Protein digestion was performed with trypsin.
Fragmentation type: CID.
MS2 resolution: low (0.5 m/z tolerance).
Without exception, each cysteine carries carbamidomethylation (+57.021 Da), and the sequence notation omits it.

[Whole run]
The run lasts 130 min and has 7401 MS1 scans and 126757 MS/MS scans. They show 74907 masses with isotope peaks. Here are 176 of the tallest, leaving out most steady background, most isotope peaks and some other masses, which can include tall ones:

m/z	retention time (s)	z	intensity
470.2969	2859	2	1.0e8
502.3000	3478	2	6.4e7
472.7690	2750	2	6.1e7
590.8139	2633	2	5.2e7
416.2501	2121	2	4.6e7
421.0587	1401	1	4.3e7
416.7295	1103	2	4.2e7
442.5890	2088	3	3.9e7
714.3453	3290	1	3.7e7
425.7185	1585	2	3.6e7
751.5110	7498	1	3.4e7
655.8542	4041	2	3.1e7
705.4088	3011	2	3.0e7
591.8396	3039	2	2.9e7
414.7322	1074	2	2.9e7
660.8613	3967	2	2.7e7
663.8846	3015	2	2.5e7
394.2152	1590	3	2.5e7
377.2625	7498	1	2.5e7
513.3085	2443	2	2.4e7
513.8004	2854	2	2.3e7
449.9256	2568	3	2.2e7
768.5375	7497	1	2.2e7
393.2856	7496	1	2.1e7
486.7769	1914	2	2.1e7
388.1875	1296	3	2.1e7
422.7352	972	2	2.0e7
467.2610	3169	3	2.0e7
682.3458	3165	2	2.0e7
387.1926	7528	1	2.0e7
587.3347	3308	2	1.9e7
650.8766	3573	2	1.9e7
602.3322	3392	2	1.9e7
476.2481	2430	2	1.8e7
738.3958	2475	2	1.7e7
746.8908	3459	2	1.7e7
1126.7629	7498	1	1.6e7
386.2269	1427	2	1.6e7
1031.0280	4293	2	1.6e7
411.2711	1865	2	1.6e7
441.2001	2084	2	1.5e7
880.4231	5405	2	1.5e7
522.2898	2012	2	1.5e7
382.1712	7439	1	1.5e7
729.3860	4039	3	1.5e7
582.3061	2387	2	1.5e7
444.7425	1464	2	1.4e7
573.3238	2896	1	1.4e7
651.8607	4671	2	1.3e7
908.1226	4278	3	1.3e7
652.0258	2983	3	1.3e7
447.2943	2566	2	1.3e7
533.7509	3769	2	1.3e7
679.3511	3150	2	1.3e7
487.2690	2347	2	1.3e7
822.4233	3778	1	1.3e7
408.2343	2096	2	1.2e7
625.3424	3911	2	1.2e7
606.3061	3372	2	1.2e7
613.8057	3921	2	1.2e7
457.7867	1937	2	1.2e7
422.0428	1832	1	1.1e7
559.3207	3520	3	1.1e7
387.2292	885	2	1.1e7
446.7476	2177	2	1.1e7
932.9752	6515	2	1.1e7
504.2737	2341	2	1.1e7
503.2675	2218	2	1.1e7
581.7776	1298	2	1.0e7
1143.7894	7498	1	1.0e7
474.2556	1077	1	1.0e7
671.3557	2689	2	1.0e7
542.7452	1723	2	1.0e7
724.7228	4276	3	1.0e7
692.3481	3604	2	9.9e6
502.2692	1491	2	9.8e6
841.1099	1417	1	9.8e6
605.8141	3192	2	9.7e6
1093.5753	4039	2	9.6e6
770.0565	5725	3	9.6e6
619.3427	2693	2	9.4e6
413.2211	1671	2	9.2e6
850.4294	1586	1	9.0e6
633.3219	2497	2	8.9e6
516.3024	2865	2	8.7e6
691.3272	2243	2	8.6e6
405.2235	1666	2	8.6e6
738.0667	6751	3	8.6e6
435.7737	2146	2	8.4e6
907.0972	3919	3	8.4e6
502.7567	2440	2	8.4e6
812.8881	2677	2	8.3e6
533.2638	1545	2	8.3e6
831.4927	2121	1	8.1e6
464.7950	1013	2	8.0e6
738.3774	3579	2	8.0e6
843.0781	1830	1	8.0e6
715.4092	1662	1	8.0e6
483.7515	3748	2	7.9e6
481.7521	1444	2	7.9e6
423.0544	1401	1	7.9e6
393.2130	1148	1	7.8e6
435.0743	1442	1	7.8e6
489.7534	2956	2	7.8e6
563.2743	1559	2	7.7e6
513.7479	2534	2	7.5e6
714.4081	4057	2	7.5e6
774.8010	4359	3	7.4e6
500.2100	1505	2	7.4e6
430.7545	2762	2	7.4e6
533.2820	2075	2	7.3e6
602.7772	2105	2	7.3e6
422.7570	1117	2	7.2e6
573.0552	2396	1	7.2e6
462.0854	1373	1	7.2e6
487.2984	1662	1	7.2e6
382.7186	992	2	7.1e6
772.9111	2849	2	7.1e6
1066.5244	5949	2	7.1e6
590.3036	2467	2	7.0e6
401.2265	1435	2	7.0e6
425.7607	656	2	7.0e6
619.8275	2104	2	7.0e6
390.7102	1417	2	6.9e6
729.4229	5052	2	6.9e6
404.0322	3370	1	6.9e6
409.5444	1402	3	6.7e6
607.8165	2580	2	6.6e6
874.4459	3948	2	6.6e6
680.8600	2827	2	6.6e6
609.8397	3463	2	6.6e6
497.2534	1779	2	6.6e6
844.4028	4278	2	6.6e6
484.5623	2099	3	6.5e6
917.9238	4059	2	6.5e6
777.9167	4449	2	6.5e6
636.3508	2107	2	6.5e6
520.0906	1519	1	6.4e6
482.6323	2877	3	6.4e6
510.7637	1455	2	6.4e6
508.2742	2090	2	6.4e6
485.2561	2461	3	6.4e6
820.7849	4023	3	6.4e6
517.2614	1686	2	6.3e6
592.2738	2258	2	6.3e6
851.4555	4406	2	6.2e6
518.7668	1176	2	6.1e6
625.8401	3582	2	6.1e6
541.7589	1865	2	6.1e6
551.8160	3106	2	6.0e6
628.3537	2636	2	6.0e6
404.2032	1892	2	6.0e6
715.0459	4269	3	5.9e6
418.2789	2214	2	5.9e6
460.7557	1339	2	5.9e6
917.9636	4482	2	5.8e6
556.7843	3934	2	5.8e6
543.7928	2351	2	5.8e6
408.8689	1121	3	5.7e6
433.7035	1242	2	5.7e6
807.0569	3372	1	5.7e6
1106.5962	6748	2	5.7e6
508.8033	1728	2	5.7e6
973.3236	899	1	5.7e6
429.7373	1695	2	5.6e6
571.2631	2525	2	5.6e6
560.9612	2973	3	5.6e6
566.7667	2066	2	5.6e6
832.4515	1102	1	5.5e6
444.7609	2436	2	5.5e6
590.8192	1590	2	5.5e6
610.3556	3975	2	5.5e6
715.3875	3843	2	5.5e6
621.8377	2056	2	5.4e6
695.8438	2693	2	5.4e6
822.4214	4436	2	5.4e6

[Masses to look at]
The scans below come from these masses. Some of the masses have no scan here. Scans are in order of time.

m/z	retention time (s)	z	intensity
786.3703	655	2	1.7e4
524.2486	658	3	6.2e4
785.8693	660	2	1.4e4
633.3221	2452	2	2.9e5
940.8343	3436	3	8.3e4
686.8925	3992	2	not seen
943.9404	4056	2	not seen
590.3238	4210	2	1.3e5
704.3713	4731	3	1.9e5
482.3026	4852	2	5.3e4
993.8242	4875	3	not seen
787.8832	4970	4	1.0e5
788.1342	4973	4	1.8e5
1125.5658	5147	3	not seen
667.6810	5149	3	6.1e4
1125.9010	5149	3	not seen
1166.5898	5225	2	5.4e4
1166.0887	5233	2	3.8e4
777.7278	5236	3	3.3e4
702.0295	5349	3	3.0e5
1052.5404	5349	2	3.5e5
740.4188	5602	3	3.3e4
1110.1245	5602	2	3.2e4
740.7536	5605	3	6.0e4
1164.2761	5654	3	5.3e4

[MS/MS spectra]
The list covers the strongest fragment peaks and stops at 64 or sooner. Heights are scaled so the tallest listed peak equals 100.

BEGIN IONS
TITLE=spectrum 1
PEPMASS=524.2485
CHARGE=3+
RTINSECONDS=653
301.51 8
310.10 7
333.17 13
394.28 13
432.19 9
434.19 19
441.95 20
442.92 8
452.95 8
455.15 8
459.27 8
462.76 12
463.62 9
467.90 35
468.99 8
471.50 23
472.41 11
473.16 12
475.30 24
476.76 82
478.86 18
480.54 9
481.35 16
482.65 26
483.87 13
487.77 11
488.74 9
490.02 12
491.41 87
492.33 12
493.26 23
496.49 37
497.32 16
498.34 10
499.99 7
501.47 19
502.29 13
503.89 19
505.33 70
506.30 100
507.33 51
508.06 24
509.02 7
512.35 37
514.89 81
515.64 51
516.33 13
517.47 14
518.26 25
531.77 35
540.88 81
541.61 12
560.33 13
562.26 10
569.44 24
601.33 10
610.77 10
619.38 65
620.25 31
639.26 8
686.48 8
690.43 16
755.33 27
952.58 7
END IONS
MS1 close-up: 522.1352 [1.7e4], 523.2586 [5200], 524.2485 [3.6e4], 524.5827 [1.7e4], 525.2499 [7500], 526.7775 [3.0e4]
What it could be:
#1 AGGGGHTGATGGAGAGTGTR	90%
Assignments:
- y3, 333.17
- y4, 434.19
- y5, 491.41
- y6, 562.26
- y7, 619.38
- y7++, 310.10
- y8, 690.43
- y13++, 517.47
- b13, 952.58
- b13++, 476.76
- b14++, 505.33
- b15++, 540.88
- b16++, 569.44
- y7-H2O, 601.33
- b13-H2O++, 467.90
- b14-H2O++, 496.49
- b18-H2O++, 639.26
- y5 M+1, 492.33
- y7 M+1, 620.25

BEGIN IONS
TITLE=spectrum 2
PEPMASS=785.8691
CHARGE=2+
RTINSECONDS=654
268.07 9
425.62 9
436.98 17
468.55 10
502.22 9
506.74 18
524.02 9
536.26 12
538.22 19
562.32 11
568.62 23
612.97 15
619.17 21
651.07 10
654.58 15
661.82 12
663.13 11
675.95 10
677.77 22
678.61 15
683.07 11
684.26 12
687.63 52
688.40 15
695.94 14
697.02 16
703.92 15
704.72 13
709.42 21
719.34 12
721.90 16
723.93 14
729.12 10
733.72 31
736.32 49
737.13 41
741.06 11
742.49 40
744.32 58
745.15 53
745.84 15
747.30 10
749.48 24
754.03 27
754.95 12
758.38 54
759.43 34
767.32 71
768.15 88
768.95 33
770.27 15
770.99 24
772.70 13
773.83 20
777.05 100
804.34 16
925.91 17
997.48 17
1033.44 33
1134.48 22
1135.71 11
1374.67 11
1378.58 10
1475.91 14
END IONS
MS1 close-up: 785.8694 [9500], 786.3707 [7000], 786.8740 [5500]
What it could be:
#1 AGGGGHTGATGGAGAGTGTR	90%
Assignments:
- y6, 562.32
- y7, 619.17
- y9, 747.30
- y10, 804.34
- y13, 1033.44
- y14, 1134.48
- y18++, 721.90
- b7, 538.22
- b10, 767.32
- b19-H2O, 1378.58
- prec-H2O++, 777.05

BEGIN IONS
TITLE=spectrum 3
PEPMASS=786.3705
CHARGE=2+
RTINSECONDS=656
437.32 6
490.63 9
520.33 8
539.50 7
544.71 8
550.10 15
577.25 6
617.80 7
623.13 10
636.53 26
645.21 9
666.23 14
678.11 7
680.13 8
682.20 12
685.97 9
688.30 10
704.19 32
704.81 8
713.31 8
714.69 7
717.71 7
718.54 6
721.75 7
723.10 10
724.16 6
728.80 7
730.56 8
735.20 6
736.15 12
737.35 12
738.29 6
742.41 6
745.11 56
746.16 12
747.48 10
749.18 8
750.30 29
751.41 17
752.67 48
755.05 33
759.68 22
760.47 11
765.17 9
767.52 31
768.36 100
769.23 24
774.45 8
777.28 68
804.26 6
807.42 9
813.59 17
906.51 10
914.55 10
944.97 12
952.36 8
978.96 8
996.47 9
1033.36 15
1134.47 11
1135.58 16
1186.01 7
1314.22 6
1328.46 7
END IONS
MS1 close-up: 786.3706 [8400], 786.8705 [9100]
What it could be:
#1 AGGGGHTGATGGAGAGTGTR with an M+1 precursor	99%
Assignments:
- y9, 747.48
- y10, 804.26
- y13, 1033.36
- y14, 1134.47
- y15++, 636.53
- y16, 1328.46
- y18++, 721.75
- b6, 437.32
- b9, 666.23
- b10, 767.52
- b13, 952.36
- b7-H2O, 520.33
- b8-H2O, 577.25
- b10-H2O, 749.18
- prec-H2O++, 777.28

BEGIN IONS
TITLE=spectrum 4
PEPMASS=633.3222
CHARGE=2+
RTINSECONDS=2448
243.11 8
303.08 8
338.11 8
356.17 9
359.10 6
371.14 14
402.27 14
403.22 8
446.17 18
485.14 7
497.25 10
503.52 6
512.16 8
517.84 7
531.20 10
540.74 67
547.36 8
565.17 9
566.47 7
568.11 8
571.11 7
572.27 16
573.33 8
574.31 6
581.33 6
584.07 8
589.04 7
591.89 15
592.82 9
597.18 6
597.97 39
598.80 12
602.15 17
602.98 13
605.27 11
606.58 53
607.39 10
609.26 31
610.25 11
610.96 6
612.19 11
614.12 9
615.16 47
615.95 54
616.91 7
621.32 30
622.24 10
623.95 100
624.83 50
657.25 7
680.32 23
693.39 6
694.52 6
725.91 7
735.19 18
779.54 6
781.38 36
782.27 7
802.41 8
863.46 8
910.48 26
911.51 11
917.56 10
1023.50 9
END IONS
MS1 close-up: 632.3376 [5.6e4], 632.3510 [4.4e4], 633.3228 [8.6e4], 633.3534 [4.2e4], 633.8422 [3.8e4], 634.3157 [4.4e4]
What it could be:
#1 ELLETAYNNAK	99%
Assignments:
- y4, 446.17
- y5, 609.26
- y6, 680.32
- y7, 781.38
- y8, 910.48
- y9, 1023.50
- y9++, 512.16
- b2, 243.11
- b3, 356.17
- b4, 485.14
- b6, 657.25
- b3-H2O, 338.11
- b7-H2O, 802.41
- prec-H2O++, 623.95
- y5 M+1, 610.25
- y7 M+1, 782.27
- y8 M+1, 911.51

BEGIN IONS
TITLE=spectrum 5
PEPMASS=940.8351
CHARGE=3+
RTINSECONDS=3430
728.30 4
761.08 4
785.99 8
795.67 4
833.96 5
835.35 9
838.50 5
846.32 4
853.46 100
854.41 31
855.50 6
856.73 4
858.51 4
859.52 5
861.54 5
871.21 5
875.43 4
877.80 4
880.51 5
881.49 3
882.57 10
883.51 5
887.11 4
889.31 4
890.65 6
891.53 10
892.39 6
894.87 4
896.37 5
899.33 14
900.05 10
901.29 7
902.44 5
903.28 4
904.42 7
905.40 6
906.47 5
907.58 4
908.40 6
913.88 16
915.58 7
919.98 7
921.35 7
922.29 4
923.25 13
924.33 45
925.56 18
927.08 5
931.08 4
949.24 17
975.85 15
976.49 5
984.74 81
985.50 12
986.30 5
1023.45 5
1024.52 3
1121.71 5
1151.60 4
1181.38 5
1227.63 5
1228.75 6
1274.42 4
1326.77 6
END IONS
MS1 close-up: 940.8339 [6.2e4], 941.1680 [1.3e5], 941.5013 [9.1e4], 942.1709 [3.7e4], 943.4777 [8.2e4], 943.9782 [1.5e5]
What it could be:
#1 AAVAYEANKPLVVEDVQVAPPQAGEVR	90%
Assignments:
- y8, 853.46
- y9, 924.33
- y11, 1151.60
- b12, 1227.63
- b13, 1326.77
- b17++, 899.33
- b18++, 949.24
- b19++, 984.74
- b16++ or y8-H2O, 835.35
- y8 M+1, 854.41

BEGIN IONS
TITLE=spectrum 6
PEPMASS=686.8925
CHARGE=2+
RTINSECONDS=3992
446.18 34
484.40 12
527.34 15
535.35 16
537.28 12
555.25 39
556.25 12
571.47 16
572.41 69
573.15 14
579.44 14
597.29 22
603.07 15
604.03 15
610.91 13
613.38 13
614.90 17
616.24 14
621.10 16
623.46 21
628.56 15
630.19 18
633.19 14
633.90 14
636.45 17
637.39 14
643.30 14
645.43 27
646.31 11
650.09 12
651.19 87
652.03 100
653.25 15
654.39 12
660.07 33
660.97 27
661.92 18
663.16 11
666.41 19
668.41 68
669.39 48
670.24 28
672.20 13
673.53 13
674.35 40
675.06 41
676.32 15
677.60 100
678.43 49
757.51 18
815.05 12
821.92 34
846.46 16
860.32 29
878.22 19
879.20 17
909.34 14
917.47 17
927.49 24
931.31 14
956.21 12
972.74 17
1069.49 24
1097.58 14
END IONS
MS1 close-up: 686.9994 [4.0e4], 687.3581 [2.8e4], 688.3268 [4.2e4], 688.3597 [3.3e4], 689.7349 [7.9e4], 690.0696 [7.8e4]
What it could be:
#1 SALLAATDLAGLTR	95%
Assignments:
- y4, 446.18
- y8, 846.46
- y9, 917.47
- b6, 527.34
- b7, 628.56
- b10, 927.49
- b12, 1097.58
- y6-NH3, 613.38
- prec-H2O++, 677.60

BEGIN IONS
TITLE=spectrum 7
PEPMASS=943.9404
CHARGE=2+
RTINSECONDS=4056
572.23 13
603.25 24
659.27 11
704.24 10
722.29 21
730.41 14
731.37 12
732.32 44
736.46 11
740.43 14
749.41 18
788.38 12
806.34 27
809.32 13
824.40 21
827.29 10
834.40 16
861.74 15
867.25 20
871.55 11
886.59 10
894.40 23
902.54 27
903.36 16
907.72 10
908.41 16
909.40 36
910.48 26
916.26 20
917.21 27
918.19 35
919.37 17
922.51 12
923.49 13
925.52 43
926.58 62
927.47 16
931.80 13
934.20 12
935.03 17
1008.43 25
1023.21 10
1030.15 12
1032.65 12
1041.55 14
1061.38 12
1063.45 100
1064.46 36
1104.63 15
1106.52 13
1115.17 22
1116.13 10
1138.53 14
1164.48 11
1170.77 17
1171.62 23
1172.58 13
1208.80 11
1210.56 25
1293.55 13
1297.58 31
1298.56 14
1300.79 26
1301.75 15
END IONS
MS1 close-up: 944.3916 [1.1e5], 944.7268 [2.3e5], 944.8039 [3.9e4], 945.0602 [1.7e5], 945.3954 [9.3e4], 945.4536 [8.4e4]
What it could be:
#1 GSGFAGLSFPGCPETFQK	90%
Assignments:
- y6, 749.41
- y7, 909.40
- y9, 1063.45
- y10, 1210.56
- y11, 1297.58
- b9, 824.40
- b12, 1138.53
- y6-NH3, 732.32
- b7-H2O, 572.23
- b8-H2O, 659.27
- b9-H2O, 806.34
- prec-H2O++, 935.03
- y7 M+1, 910.48
- y9 M+1, 1064.46
- y11 M+1, 1298.56

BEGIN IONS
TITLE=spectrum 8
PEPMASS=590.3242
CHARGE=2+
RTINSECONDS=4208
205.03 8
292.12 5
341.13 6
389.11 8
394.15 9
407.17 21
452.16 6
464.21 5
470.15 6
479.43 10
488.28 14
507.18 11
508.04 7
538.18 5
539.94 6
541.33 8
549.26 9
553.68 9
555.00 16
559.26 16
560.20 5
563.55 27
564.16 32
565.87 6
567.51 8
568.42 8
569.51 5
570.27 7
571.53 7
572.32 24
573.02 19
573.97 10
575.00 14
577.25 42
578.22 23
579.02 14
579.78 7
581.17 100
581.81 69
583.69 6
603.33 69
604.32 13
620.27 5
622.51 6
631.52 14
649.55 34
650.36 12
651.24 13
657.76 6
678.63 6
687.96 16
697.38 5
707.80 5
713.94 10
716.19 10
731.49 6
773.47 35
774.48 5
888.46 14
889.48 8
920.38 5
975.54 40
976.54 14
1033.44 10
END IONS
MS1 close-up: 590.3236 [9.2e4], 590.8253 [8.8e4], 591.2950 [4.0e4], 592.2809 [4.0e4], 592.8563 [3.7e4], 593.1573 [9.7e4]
What it could be:
#1 GFSDGLPVFLK	99%
Assignments:
- y5, 603.33
- y7, 773.47
- y8, 888.46
- y9, 975.54
- b2, 205.03
- b3, 292.12
- b5, 464.21
- b6, 577.25
- b9, 920.38
- b10, 1033.44
- y9-H2O++, 479.43
- b4-H2O, 389.11
- b6-H2O, 559.26
- a6, 549.26
- b4 or y3, 407.17
- y4-H2O or y9++, 488.28
- prec-H2O++, 581.17
- b6-H2O M+1, 560.20
- y5 M+1, 604.32
- y7 M+1, 774.48
- y8 M+1, 889.48
- y9 M+1, 976.54

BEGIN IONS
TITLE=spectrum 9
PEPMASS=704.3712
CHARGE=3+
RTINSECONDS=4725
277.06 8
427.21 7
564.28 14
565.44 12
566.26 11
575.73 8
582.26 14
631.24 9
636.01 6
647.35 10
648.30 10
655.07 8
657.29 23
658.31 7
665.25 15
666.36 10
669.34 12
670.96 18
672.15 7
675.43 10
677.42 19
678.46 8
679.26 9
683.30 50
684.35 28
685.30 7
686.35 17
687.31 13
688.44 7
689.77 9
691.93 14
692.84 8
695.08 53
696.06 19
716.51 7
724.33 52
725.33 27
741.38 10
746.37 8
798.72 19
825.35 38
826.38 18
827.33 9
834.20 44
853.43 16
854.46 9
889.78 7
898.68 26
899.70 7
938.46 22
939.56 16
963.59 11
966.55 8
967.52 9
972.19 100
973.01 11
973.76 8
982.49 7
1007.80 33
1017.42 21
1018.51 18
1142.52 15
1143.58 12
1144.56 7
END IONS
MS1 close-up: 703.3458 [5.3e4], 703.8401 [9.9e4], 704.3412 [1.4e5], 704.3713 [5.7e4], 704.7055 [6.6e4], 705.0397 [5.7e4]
What it could be:
#1 PAFEADDQSALIHLLLTEK	99%
Assignments:
- y6, 716.51
- y7, 853.43
- y8, 966.55
- y10++, 575.73
- y12++, 683.30
- y13++, 741.38
- y14++, 798.72
- y15++, 834.20
- y16++, 898.68
- y17++, 972.19
- y18++, 1007.80
- b6, 631.24
- b7, 746.37
- b11-H2O++, 564.28
- y7 M+1, 854.46

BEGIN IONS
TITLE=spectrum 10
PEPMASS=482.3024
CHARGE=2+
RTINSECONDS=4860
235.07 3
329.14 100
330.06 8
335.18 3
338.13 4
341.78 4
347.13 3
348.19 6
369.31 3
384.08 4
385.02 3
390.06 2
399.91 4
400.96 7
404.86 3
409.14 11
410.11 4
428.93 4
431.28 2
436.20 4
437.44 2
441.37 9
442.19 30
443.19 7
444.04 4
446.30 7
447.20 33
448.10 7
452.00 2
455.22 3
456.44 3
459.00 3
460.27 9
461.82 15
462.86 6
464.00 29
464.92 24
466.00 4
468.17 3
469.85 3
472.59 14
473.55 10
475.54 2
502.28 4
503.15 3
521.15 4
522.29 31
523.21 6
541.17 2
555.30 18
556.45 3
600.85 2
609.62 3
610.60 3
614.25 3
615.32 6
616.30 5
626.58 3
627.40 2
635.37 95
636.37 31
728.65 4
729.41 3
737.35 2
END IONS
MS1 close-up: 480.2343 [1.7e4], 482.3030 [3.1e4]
What it could be:
#1 (pyro)-QILALIPGR	85%
Assignments:
- y3, 329.14
- y4, 442.19
- y5, 555.30
- b3, 338.13
- b4, 409.14
- b5, 522.29
- b6, 635.37
- b4 M+1, 410.11
- y4 M+1, 443.19
- b5 M+1, 523.21
- y5 M+1, 556.45
- b6 M+1, 636.37

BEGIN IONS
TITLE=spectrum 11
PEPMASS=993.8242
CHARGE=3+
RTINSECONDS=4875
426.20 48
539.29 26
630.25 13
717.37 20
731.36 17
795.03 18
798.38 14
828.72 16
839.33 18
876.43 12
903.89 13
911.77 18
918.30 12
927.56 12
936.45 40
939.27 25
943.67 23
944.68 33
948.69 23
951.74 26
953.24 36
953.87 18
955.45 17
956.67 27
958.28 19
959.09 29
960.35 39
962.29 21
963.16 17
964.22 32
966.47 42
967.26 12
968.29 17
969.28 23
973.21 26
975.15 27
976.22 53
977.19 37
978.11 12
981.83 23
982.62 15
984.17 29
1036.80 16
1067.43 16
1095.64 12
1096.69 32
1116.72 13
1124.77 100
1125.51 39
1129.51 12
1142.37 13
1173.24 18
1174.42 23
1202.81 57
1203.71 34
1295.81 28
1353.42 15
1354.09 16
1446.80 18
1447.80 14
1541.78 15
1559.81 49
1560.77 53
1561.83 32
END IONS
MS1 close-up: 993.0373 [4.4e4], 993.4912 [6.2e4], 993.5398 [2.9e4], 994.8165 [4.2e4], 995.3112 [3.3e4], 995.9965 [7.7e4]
What it could be:
#1 CLDWGVGGGPDLIVDDGGDATLLIHEGVK with an M+1 precursor	90%
Assignments:
- y17++, 876.43
- y21++, 1067.43
- y23++, 1124.77
- y24++, 1174.42
- y25++, 1202.81
- y26++, 1295.81
- y27++, 1353.42
- b6, 731.36

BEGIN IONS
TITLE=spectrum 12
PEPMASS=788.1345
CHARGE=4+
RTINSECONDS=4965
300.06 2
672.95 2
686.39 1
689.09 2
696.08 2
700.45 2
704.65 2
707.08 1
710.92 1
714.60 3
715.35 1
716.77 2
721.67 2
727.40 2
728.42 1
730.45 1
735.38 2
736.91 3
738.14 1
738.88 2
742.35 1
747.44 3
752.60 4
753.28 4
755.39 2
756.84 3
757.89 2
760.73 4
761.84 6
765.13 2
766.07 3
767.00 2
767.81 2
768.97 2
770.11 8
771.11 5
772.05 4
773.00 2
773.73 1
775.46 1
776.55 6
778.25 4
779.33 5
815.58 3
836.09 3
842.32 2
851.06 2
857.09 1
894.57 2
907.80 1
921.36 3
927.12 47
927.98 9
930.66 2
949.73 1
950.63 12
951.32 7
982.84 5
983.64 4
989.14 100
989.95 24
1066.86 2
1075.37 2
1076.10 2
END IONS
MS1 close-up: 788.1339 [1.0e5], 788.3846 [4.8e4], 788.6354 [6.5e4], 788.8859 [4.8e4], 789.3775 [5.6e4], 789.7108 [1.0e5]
What it could be:
#1 ALDAPIFHVNGDDLEAVVHTCELAAEWR with an M+1 precursor	80%
Assignments:
- y14++, 836.09
- y24+++, 927.12
- y26+++, 989.14
- b3, 300.06

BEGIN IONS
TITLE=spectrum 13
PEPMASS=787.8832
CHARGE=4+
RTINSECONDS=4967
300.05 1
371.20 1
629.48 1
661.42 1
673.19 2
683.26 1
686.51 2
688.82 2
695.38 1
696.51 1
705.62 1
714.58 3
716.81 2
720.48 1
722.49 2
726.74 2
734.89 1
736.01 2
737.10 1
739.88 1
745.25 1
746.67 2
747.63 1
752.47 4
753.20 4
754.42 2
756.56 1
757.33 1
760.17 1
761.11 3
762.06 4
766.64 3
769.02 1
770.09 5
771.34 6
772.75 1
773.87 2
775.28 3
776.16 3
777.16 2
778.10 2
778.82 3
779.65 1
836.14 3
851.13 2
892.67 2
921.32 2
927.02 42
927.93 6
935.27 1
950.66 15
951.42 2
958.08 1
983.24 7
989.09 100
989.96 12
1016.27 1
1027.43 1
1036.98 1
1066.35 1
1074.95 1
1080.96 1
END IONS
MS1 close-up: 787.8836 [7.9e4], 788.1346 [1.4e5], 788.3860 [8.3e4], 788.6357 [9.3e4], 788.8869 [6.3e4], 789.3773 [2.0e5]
What it could be:
#1 ALDAPIFHVNGDDLEAVVHTCELAAEWR	90%
Assignments:
- y13++, 771.34
- y14++, 836.14
- y24+++, 927.02
- y26+++, 989.09

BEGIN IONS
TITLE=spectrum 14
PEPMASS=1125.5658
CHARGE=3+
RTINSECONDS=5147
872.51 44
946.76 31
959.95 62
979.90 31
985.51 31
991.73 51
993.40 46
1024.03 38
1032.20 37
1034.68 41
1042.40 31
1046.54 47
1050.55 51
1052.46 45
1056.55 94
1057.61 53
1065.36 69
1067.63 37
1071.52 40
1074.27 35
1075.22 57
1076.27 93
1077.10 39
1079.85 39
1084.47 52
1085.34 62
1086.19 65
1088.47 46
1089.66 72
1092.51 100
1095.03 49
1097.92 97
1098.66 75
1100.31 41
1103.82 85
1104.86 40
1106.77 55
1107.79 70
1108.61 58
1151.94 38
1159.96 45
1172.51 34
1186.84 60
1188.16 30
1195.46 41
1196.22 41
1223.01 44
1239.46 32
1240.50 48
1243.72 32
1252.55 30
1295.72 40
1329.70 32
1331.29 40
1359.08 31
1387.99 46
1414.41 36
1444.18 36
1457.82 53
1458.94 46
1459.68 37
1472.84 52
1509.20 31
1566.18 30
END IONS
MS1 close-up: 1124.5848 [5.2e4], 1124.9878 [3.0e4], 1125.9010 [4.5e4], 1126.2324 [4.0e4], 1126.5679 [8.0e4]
What it could be:
#1 GNVCVAGDALHPTTPDLAQGACIALEDAVVLAR	90%
Assignments:
- y8, 872.51
- y9, 985.51
- y10, 1056.55
- y12, 1329.70
- y14, 1457.82
- y19++, 991.73
- y21++, 1092.51
- y27++, 1387.99
- y29++, 1472.84
- b22++, 1103.82
- b23++, 1159.96
- y10 M+1, 1057.61
- y14 M+1, 1458.94

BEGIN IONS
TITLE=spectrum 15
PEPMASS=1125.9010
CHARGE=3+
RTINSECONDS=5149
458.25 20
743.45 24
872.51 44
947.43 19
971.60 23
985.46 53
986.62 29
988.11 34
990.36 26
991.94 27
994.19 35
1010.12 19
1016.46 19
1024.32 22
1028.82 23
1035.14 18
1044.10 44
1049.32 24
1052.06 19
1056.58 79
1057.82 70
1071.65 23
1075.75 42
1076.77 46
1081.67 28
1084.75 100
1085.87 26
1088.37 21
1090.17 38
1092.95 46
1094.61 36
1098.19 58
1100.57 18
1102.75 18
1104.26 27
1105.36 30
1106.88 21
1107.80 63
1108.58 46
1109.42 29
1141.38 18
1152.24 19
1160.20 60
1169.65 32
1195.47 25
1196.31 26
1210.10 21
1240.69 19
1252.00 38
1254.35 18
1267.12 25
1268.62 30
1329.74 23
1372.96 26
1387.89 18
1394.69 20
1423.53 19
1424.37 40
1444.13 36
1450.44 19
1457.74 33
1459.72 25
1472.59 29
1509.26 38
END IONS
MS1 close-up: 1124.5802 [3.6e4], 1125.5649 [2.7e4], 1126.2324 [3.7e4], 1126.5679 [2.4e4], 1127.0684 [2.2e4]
What it could be:
#1 GNVCVAGDALHPTTPDLAQGACIALEDAVVLAR with an M+1 precursor	90%
#2 GNVCVAGDALHPTTPDLAQ(deam)GACIALEDAVVLAR	5%
The 1 Da shift has two readings: isotope or deamidation.
Assignments for the leading candidate:
- y4, 458.25
- y7, 743.45
- y8, 872.51
- y9, 985.46
- y10, 1056.58
- y11, 1169.65
- y12, 1329.74
- y14, 1457.74
- y19++, 991.94
- y21++, 1092.95
- y22++, 1141.38
- y23++, 1210.10
- y27++, 1387.89
- y28++, 1423.53
- b20++, 988.11
- b23++, 1160.20
- b24++, 1195.47
- b25++, 1252.00
- b11 or b22-H2O++, 1094.61
- y29++ or b15-H2O, 1472.59
- y9 M+1, 986.62

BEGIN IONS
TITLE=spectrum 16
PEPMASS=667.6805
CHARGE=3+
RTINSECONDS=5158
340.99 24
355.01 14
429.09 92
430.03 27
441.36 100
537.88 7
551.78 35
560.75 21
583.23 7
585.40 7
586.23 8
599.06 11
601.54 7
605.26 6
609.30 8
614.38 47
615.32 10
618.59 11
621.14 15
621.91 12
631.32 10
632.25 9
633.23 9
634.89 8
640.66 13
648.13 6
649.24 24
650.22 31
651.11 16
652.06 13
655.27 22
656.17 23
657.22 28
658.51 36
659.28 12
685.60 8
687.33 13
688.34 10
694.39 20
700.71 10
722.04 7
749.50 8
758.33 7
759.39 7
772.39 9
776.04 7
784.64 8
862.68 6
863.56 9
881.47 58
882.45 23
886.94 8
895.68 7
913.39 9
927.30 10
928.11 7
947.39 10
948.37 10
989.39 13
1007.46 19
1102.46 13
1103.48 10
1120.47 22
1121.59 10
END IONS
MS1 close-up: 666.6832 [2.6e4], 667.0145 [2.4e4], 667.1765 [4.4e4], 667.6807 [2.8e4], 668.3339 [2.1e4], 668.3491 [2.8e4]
What it could be:
#1 AGTVESFIDSLPGLPDNIR	90%
Assignments:
- y5, 614.38
- y8, 881.47
- y8++, 441.36
- y11++, 599.06
- y12++, 655.27
- y14++, 772.39
- y16++, 886.94
- b10, 1007.46
- b11, 1120.47
- b11++, 560.75
- b12++, 609.30
- b14++, 694.39
- y8-H2O, 863.56
- b11-H2O++, 551.78
- b14-H2O++, 685.60
- y5 M+1, 615.32
- y8 M+1, 882.45
- b11 M+1, 1121.59

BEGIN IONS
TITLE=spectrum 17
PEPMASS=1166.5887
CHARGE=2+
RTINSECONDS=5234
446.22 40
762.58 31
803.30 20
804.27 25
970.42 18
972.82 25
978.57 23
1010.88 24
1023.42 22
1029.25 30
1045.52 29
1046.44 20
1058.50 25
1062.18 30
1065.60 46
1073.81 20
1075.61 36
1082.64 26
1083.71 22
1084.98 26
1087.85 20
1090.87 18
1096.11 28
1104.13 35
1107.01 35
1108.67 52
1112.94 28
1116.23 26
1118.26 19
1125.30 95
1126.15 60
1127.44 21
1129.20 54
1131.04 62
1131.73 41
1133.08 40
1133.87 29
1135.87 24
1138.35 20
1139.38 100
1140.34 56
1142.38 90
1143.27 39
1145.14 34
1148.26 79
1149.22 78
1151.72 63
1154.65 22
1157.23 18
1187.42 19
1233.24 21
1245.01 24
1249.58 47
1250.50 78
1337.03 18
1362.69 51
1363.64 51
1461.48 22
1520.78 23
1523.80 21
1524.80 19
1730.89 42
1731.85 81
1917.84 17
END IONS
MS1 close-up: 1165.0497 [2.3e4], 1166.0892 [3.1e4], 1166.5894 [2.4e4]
What it could be:
#1 TAELDAPLSALGFEIEEVSPSR with an M+1 precursor	90%
Assignments:
- y4, 446.22
- y7, 803.30
- y9, 1045.52
- y11, 1249.58
- y12, 1362.69
- y14, 1520.78
- y16, 1730.89
- b11, 1082.64
- prec-H2O++, 1157.23
- y9 M+1, 1046.44
- b11 M+1, 1083.71
- y12 M+1, 1363.64

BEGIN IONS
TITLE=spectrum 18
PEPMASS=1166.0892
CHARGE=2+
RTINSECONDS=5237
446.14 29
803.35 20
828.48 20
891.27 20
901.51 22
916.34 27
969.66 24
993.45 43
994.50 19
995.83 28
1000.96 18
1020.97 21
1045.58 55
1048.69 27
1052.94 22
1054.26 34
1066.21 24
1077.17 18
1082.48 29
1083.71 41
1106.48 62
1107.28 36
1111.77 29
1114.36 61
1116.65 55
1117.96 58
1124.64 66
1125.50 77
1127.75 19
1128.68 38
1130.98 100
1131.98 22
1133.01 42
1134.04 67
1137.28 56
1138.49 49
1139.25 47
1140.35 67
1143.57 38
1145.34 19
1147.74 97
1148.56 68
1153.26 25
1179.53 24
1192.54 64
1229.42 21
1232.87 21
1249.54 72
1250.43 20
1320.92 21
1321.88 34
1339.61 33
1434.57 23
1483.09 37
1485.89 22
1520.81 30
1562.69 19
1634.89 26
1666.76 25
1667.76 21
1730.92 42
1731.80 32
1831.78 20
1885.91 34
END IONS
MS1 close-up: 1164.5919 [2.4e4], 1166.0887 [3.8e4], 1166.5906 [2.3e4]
What it could be:
#1 TAELDAPLSALGFEIEEVSPSR	90%
Assignments:
- y4, 446.14
- y7, 803.35
- y8, 916.34
- y9, 1045.58
- y10, 1192.54
- y11, 1249.54
- y14, 1520.81
- y16, 1730.92
- y17++, 901.51
- b10, 969.66
- b11, 1082.48
- b18, 1885.91
- y11 M+1, 1250.43
- y16 M+1, 1731.80

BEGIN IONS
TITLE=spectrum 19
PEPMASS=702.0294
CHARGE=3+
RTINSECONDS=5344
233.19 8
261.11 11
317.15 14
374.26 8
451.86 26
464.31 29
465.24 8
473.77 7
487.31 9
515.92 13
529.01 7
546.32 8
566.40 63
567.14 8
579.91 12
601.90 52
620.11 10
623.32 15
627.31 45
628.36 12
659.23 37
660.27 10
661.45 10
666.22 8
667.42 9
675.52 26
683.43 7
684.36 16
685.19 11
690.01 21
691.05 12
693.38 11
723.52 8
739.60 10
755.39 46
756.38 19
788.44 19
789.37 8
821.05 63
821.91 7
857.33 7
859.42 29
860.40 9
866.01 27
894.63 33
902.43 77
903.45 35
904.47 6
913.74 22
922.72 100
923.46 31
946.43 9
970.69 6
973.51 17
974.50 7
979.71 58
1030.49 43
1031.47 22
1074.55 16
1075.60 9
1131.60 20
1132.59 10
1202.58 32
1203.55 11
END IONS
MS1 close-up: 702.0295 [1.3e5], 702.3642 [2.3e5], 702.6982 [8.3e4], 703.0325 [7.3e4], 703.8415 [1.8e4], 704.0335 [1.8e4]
What it could be:
#1 FLIGDIEASQGAFQYFGLK	99%
Assignments:
- y3, 317.15
- y4, 464.31
- y5, 627.31
- y6, 755.39
- y7, 902.43
- y7++, 451.86
- y8, 973.51
- y8++, 487.31
- y9, 1030.49
- y9++, 515.92
- y10++, 579.91
- y11++, 623.32
- y13++, 723.52
- y16++, 866.01
- y17++, 922.72
- b2, 261.11
- b3, 374.26
- b5, 546.32
- b7, 788.44
- b8, 859.42
- b9, 946.43
- b9++, 473.77
- b10, 1074.55
- b11, 1131.60
- b11++, 566.40
- b12, 1202.58
- b12++, 601.90
- b13++, 675.52
- b14++, 739.60
- b15++, 821.05
- b16++, 894.63
- b18++, 979.71
- b13-H2O++, 666.22
- a2, 233.19
- y12++ or b6, 659.23
- y4 M+1, 465.24
- y5 M+1, 628.36
- y6 M+1, 756.38
- b7 M+1, 789.37
- b8 M+1, 860.40
- y7 M+1, 903.45
- y8 M+1, 974.50
- y9 M+1, 1031.47
- b10 M+1, 1075.60
- b11 M+1, 1132.59
- b12 M+1, 1203.55

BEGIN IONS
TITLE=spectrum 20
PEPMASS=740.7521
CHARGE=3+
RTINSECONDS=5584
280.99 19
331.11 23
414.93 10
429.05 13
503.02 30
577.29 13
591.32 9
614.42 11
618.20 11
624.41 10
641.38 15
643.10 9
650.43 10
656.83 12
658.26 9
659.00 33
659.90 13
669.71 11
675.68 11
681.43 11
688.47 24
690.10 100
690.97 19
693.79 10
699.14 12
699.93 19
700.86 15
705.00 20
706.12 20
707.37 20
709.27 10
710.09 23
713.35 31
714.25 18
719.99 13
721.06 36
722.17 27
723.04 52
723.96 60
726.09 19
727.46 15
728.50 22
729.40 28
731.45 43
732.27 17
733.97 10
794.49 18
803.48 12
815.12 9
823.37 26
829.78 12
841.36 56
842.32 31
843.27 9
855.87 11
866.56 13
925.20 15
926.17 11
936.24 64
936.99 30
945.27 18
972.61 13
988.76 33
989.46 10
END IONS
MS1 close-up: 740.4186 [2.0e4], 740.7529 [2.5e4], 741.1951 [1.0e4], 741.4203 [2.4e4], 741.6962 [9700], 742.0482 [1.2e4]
What it could be:
#1 WAITAAGGIPPLVQILETGSPK with an M+1 precursor	90%
Assignments:
- y3, 331.11
- y6, 618.20
- y7, 731.45
- y9, 972.61
- y12++, 641.38
- y13++, 690.10
- y16++, 803.48
- y19++, 925.20
- b6, 614.42
- b8, 728.50
- b9, 841.36
- b13++, 624.41
- b14++, 688.47
- b19++, 945.27
- b20++, 988.76
- b9-H2O, 823.37
- b19-H2O++, 936.24
- y7 M+1, 732.27
- b9 M+1, 842.32

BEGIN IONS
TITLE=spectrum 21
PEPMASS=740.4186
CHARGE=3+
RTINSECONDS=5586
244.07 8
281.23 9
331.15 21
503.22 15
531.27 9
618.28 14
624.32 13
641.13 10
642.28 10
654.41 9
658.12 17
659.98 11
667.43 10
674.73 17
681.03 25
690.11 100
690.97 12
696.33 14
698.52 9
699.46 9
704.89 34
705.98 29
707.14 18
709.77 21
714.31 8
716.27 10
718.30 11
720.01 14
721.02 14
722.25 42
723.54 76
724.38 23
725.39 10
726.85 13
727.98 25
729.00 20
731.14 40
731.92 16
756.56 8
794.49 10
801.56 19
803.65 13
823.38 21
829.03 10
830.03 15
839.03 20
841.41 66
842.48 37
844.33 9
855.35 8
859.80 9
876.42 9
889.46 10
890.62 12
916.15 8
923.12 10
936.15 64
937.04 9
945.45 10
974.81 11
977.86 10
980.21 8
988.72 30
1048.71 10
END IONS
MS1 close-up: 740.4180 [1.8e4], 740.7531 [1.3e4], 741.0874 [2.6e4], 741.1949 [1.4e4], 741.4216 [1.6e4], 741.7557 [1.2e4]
What it could be:
#1 WAITAAGGIPPLVQILETGSPK	90%
Assignments:
- y2, 244.07
- y3, 331.15
- y6, 618.28
- y7, 731.14
- y8, 844.33
- y12++, 641.13
- y13++, 690.11
- y16++, 803.65
- y17++, 839.03
- b9, 841.41
- b13++, 624.32
- b16++, 801.56
- b20++, 988.72
- y7-NH3, 714.31
- b9-H2O, 823.38
- b19-H2O++, 936.15
- b9 M+1, 842.48

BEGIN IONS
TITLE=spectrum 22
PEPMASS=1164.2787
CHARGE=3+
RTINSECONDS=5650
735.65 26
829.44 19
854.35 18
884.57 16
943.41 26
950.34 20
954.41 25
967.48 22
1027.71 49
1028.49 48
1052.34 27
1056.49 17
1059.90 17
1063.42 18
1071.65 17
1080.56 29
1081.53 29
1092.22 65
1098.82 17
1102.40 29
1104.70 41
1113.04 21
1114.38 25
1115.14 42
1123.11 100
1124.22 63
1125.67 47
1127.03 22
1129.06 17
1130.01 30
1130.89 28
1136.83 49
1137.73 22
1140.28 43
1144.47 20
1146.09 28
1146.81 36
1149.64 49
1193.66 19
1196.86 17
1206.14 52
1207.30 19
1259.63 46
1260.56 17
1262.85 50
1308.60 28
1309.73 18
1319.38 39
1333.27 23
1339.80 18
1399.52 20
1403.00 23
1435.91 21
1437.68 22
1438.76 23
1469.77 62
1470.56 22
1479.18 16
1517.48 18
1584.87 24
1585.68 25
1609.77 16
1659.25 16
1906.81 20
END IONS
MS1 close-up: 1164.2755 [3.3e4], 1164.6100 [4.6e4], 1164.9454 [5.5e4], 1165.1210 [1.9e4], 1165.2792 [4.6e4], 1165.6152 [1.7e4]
What it could be:
#1 TLANEPEVLLLDEPTSALDPISTQNIEEAIVR	90%
Assignments:
- y7, 829.44
- y8, 943.41
- y9, 1071.65
- y11, 1259.63
- y13, 1469.77
- y13++, 735.65
- y14, 1584.87
- y19++, 1027.71
- y20++, 1092.22
- y21++, 1149.64
- y22++, 1206.14
- y23++, 1262.85
- y24++, 1319.38
- b8, 854.35
- b9, 967.48
- b10, 1080.56
- b11, 1193.66
- b12, 1308.60
- b13, 1437.68
- b18, 1906.81
- b18++, 954.41
- b20++, 1059.90
- b28++, 1517.48
- b30++, 1609.77
- b31++, 1659.25
- y11 M+1, 1260.56
- b12 M+1, 1309.73
- b13 M+1, 1438.76
- y14 M+1, 1585.68

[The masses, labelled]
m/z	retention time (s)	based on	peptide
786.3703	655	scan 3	AGGGGHTGATGGAGAGTGTR with an M+1 precursor
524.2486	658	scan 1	AGGGGHTGATGGAGAGTGTR
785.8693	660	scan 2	AGGGGHTGATGGAGAGTGTR
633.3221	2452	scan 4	ELLETAYNNAK
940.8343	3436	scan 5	AAVAYEANKPLVVEDVQVAPPQAGEVR
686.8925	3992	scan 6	SALLAATDLAGLTR
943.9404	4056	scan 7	GSGFAGLSFPGCPETFQK
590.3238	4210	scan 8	GFSDGLPVFLK
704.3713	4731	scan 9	PAFEADDQSALIHLLLTEK
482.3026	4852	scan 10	(pyro)-QILALIPGR
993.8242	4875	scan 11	CLDWGVGGGPDLIVDDGGDATLLIHEGVK with an M+1 precursor
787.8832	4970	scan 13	ALDAPIFHVNGDDLEAVVHTCELAAEWR
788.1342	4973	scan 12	ALDAPIFHVNGDDLEAVVHTCELAAEWR with an M+1 precursor (uncertain)
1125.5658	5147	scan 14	GNVCVAGDALHPTTPDLAQGACIALEDAVVLAR
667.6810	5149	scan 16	AGTVESFIDSLPGLPDNIR
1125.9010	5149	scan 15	GNVCVAGDALHPTTPDLAQGACIALEDAVVLAR with an M+1 precursor
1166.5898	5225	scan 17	TAELDAPLSALGFEIEEVSPSR with an M+1 precursor
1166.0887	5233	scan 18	TAELDAPLSALGFEIEEVSPSR
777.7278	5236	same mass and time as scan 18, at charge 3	TAELDAPLSALGFEIEEVSPSR
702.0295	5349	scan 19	FLIGDIEASQGAFQYFGLK
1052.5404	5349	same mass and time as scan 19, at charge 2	FLIGDIEASQGAFQYFGLK
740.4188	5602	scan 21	WAITAAGGIPPLVQILETGSPK
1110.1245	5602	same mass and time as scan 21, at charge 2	WAITAAGGIPPLVQILETGSPK
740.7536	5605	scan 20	WAITAAGGIPPLVQILETGSPK with an M+1 precursor
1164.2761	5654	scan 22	TLANEPEVLLLDEPTSALDPISTQNIEEAIVR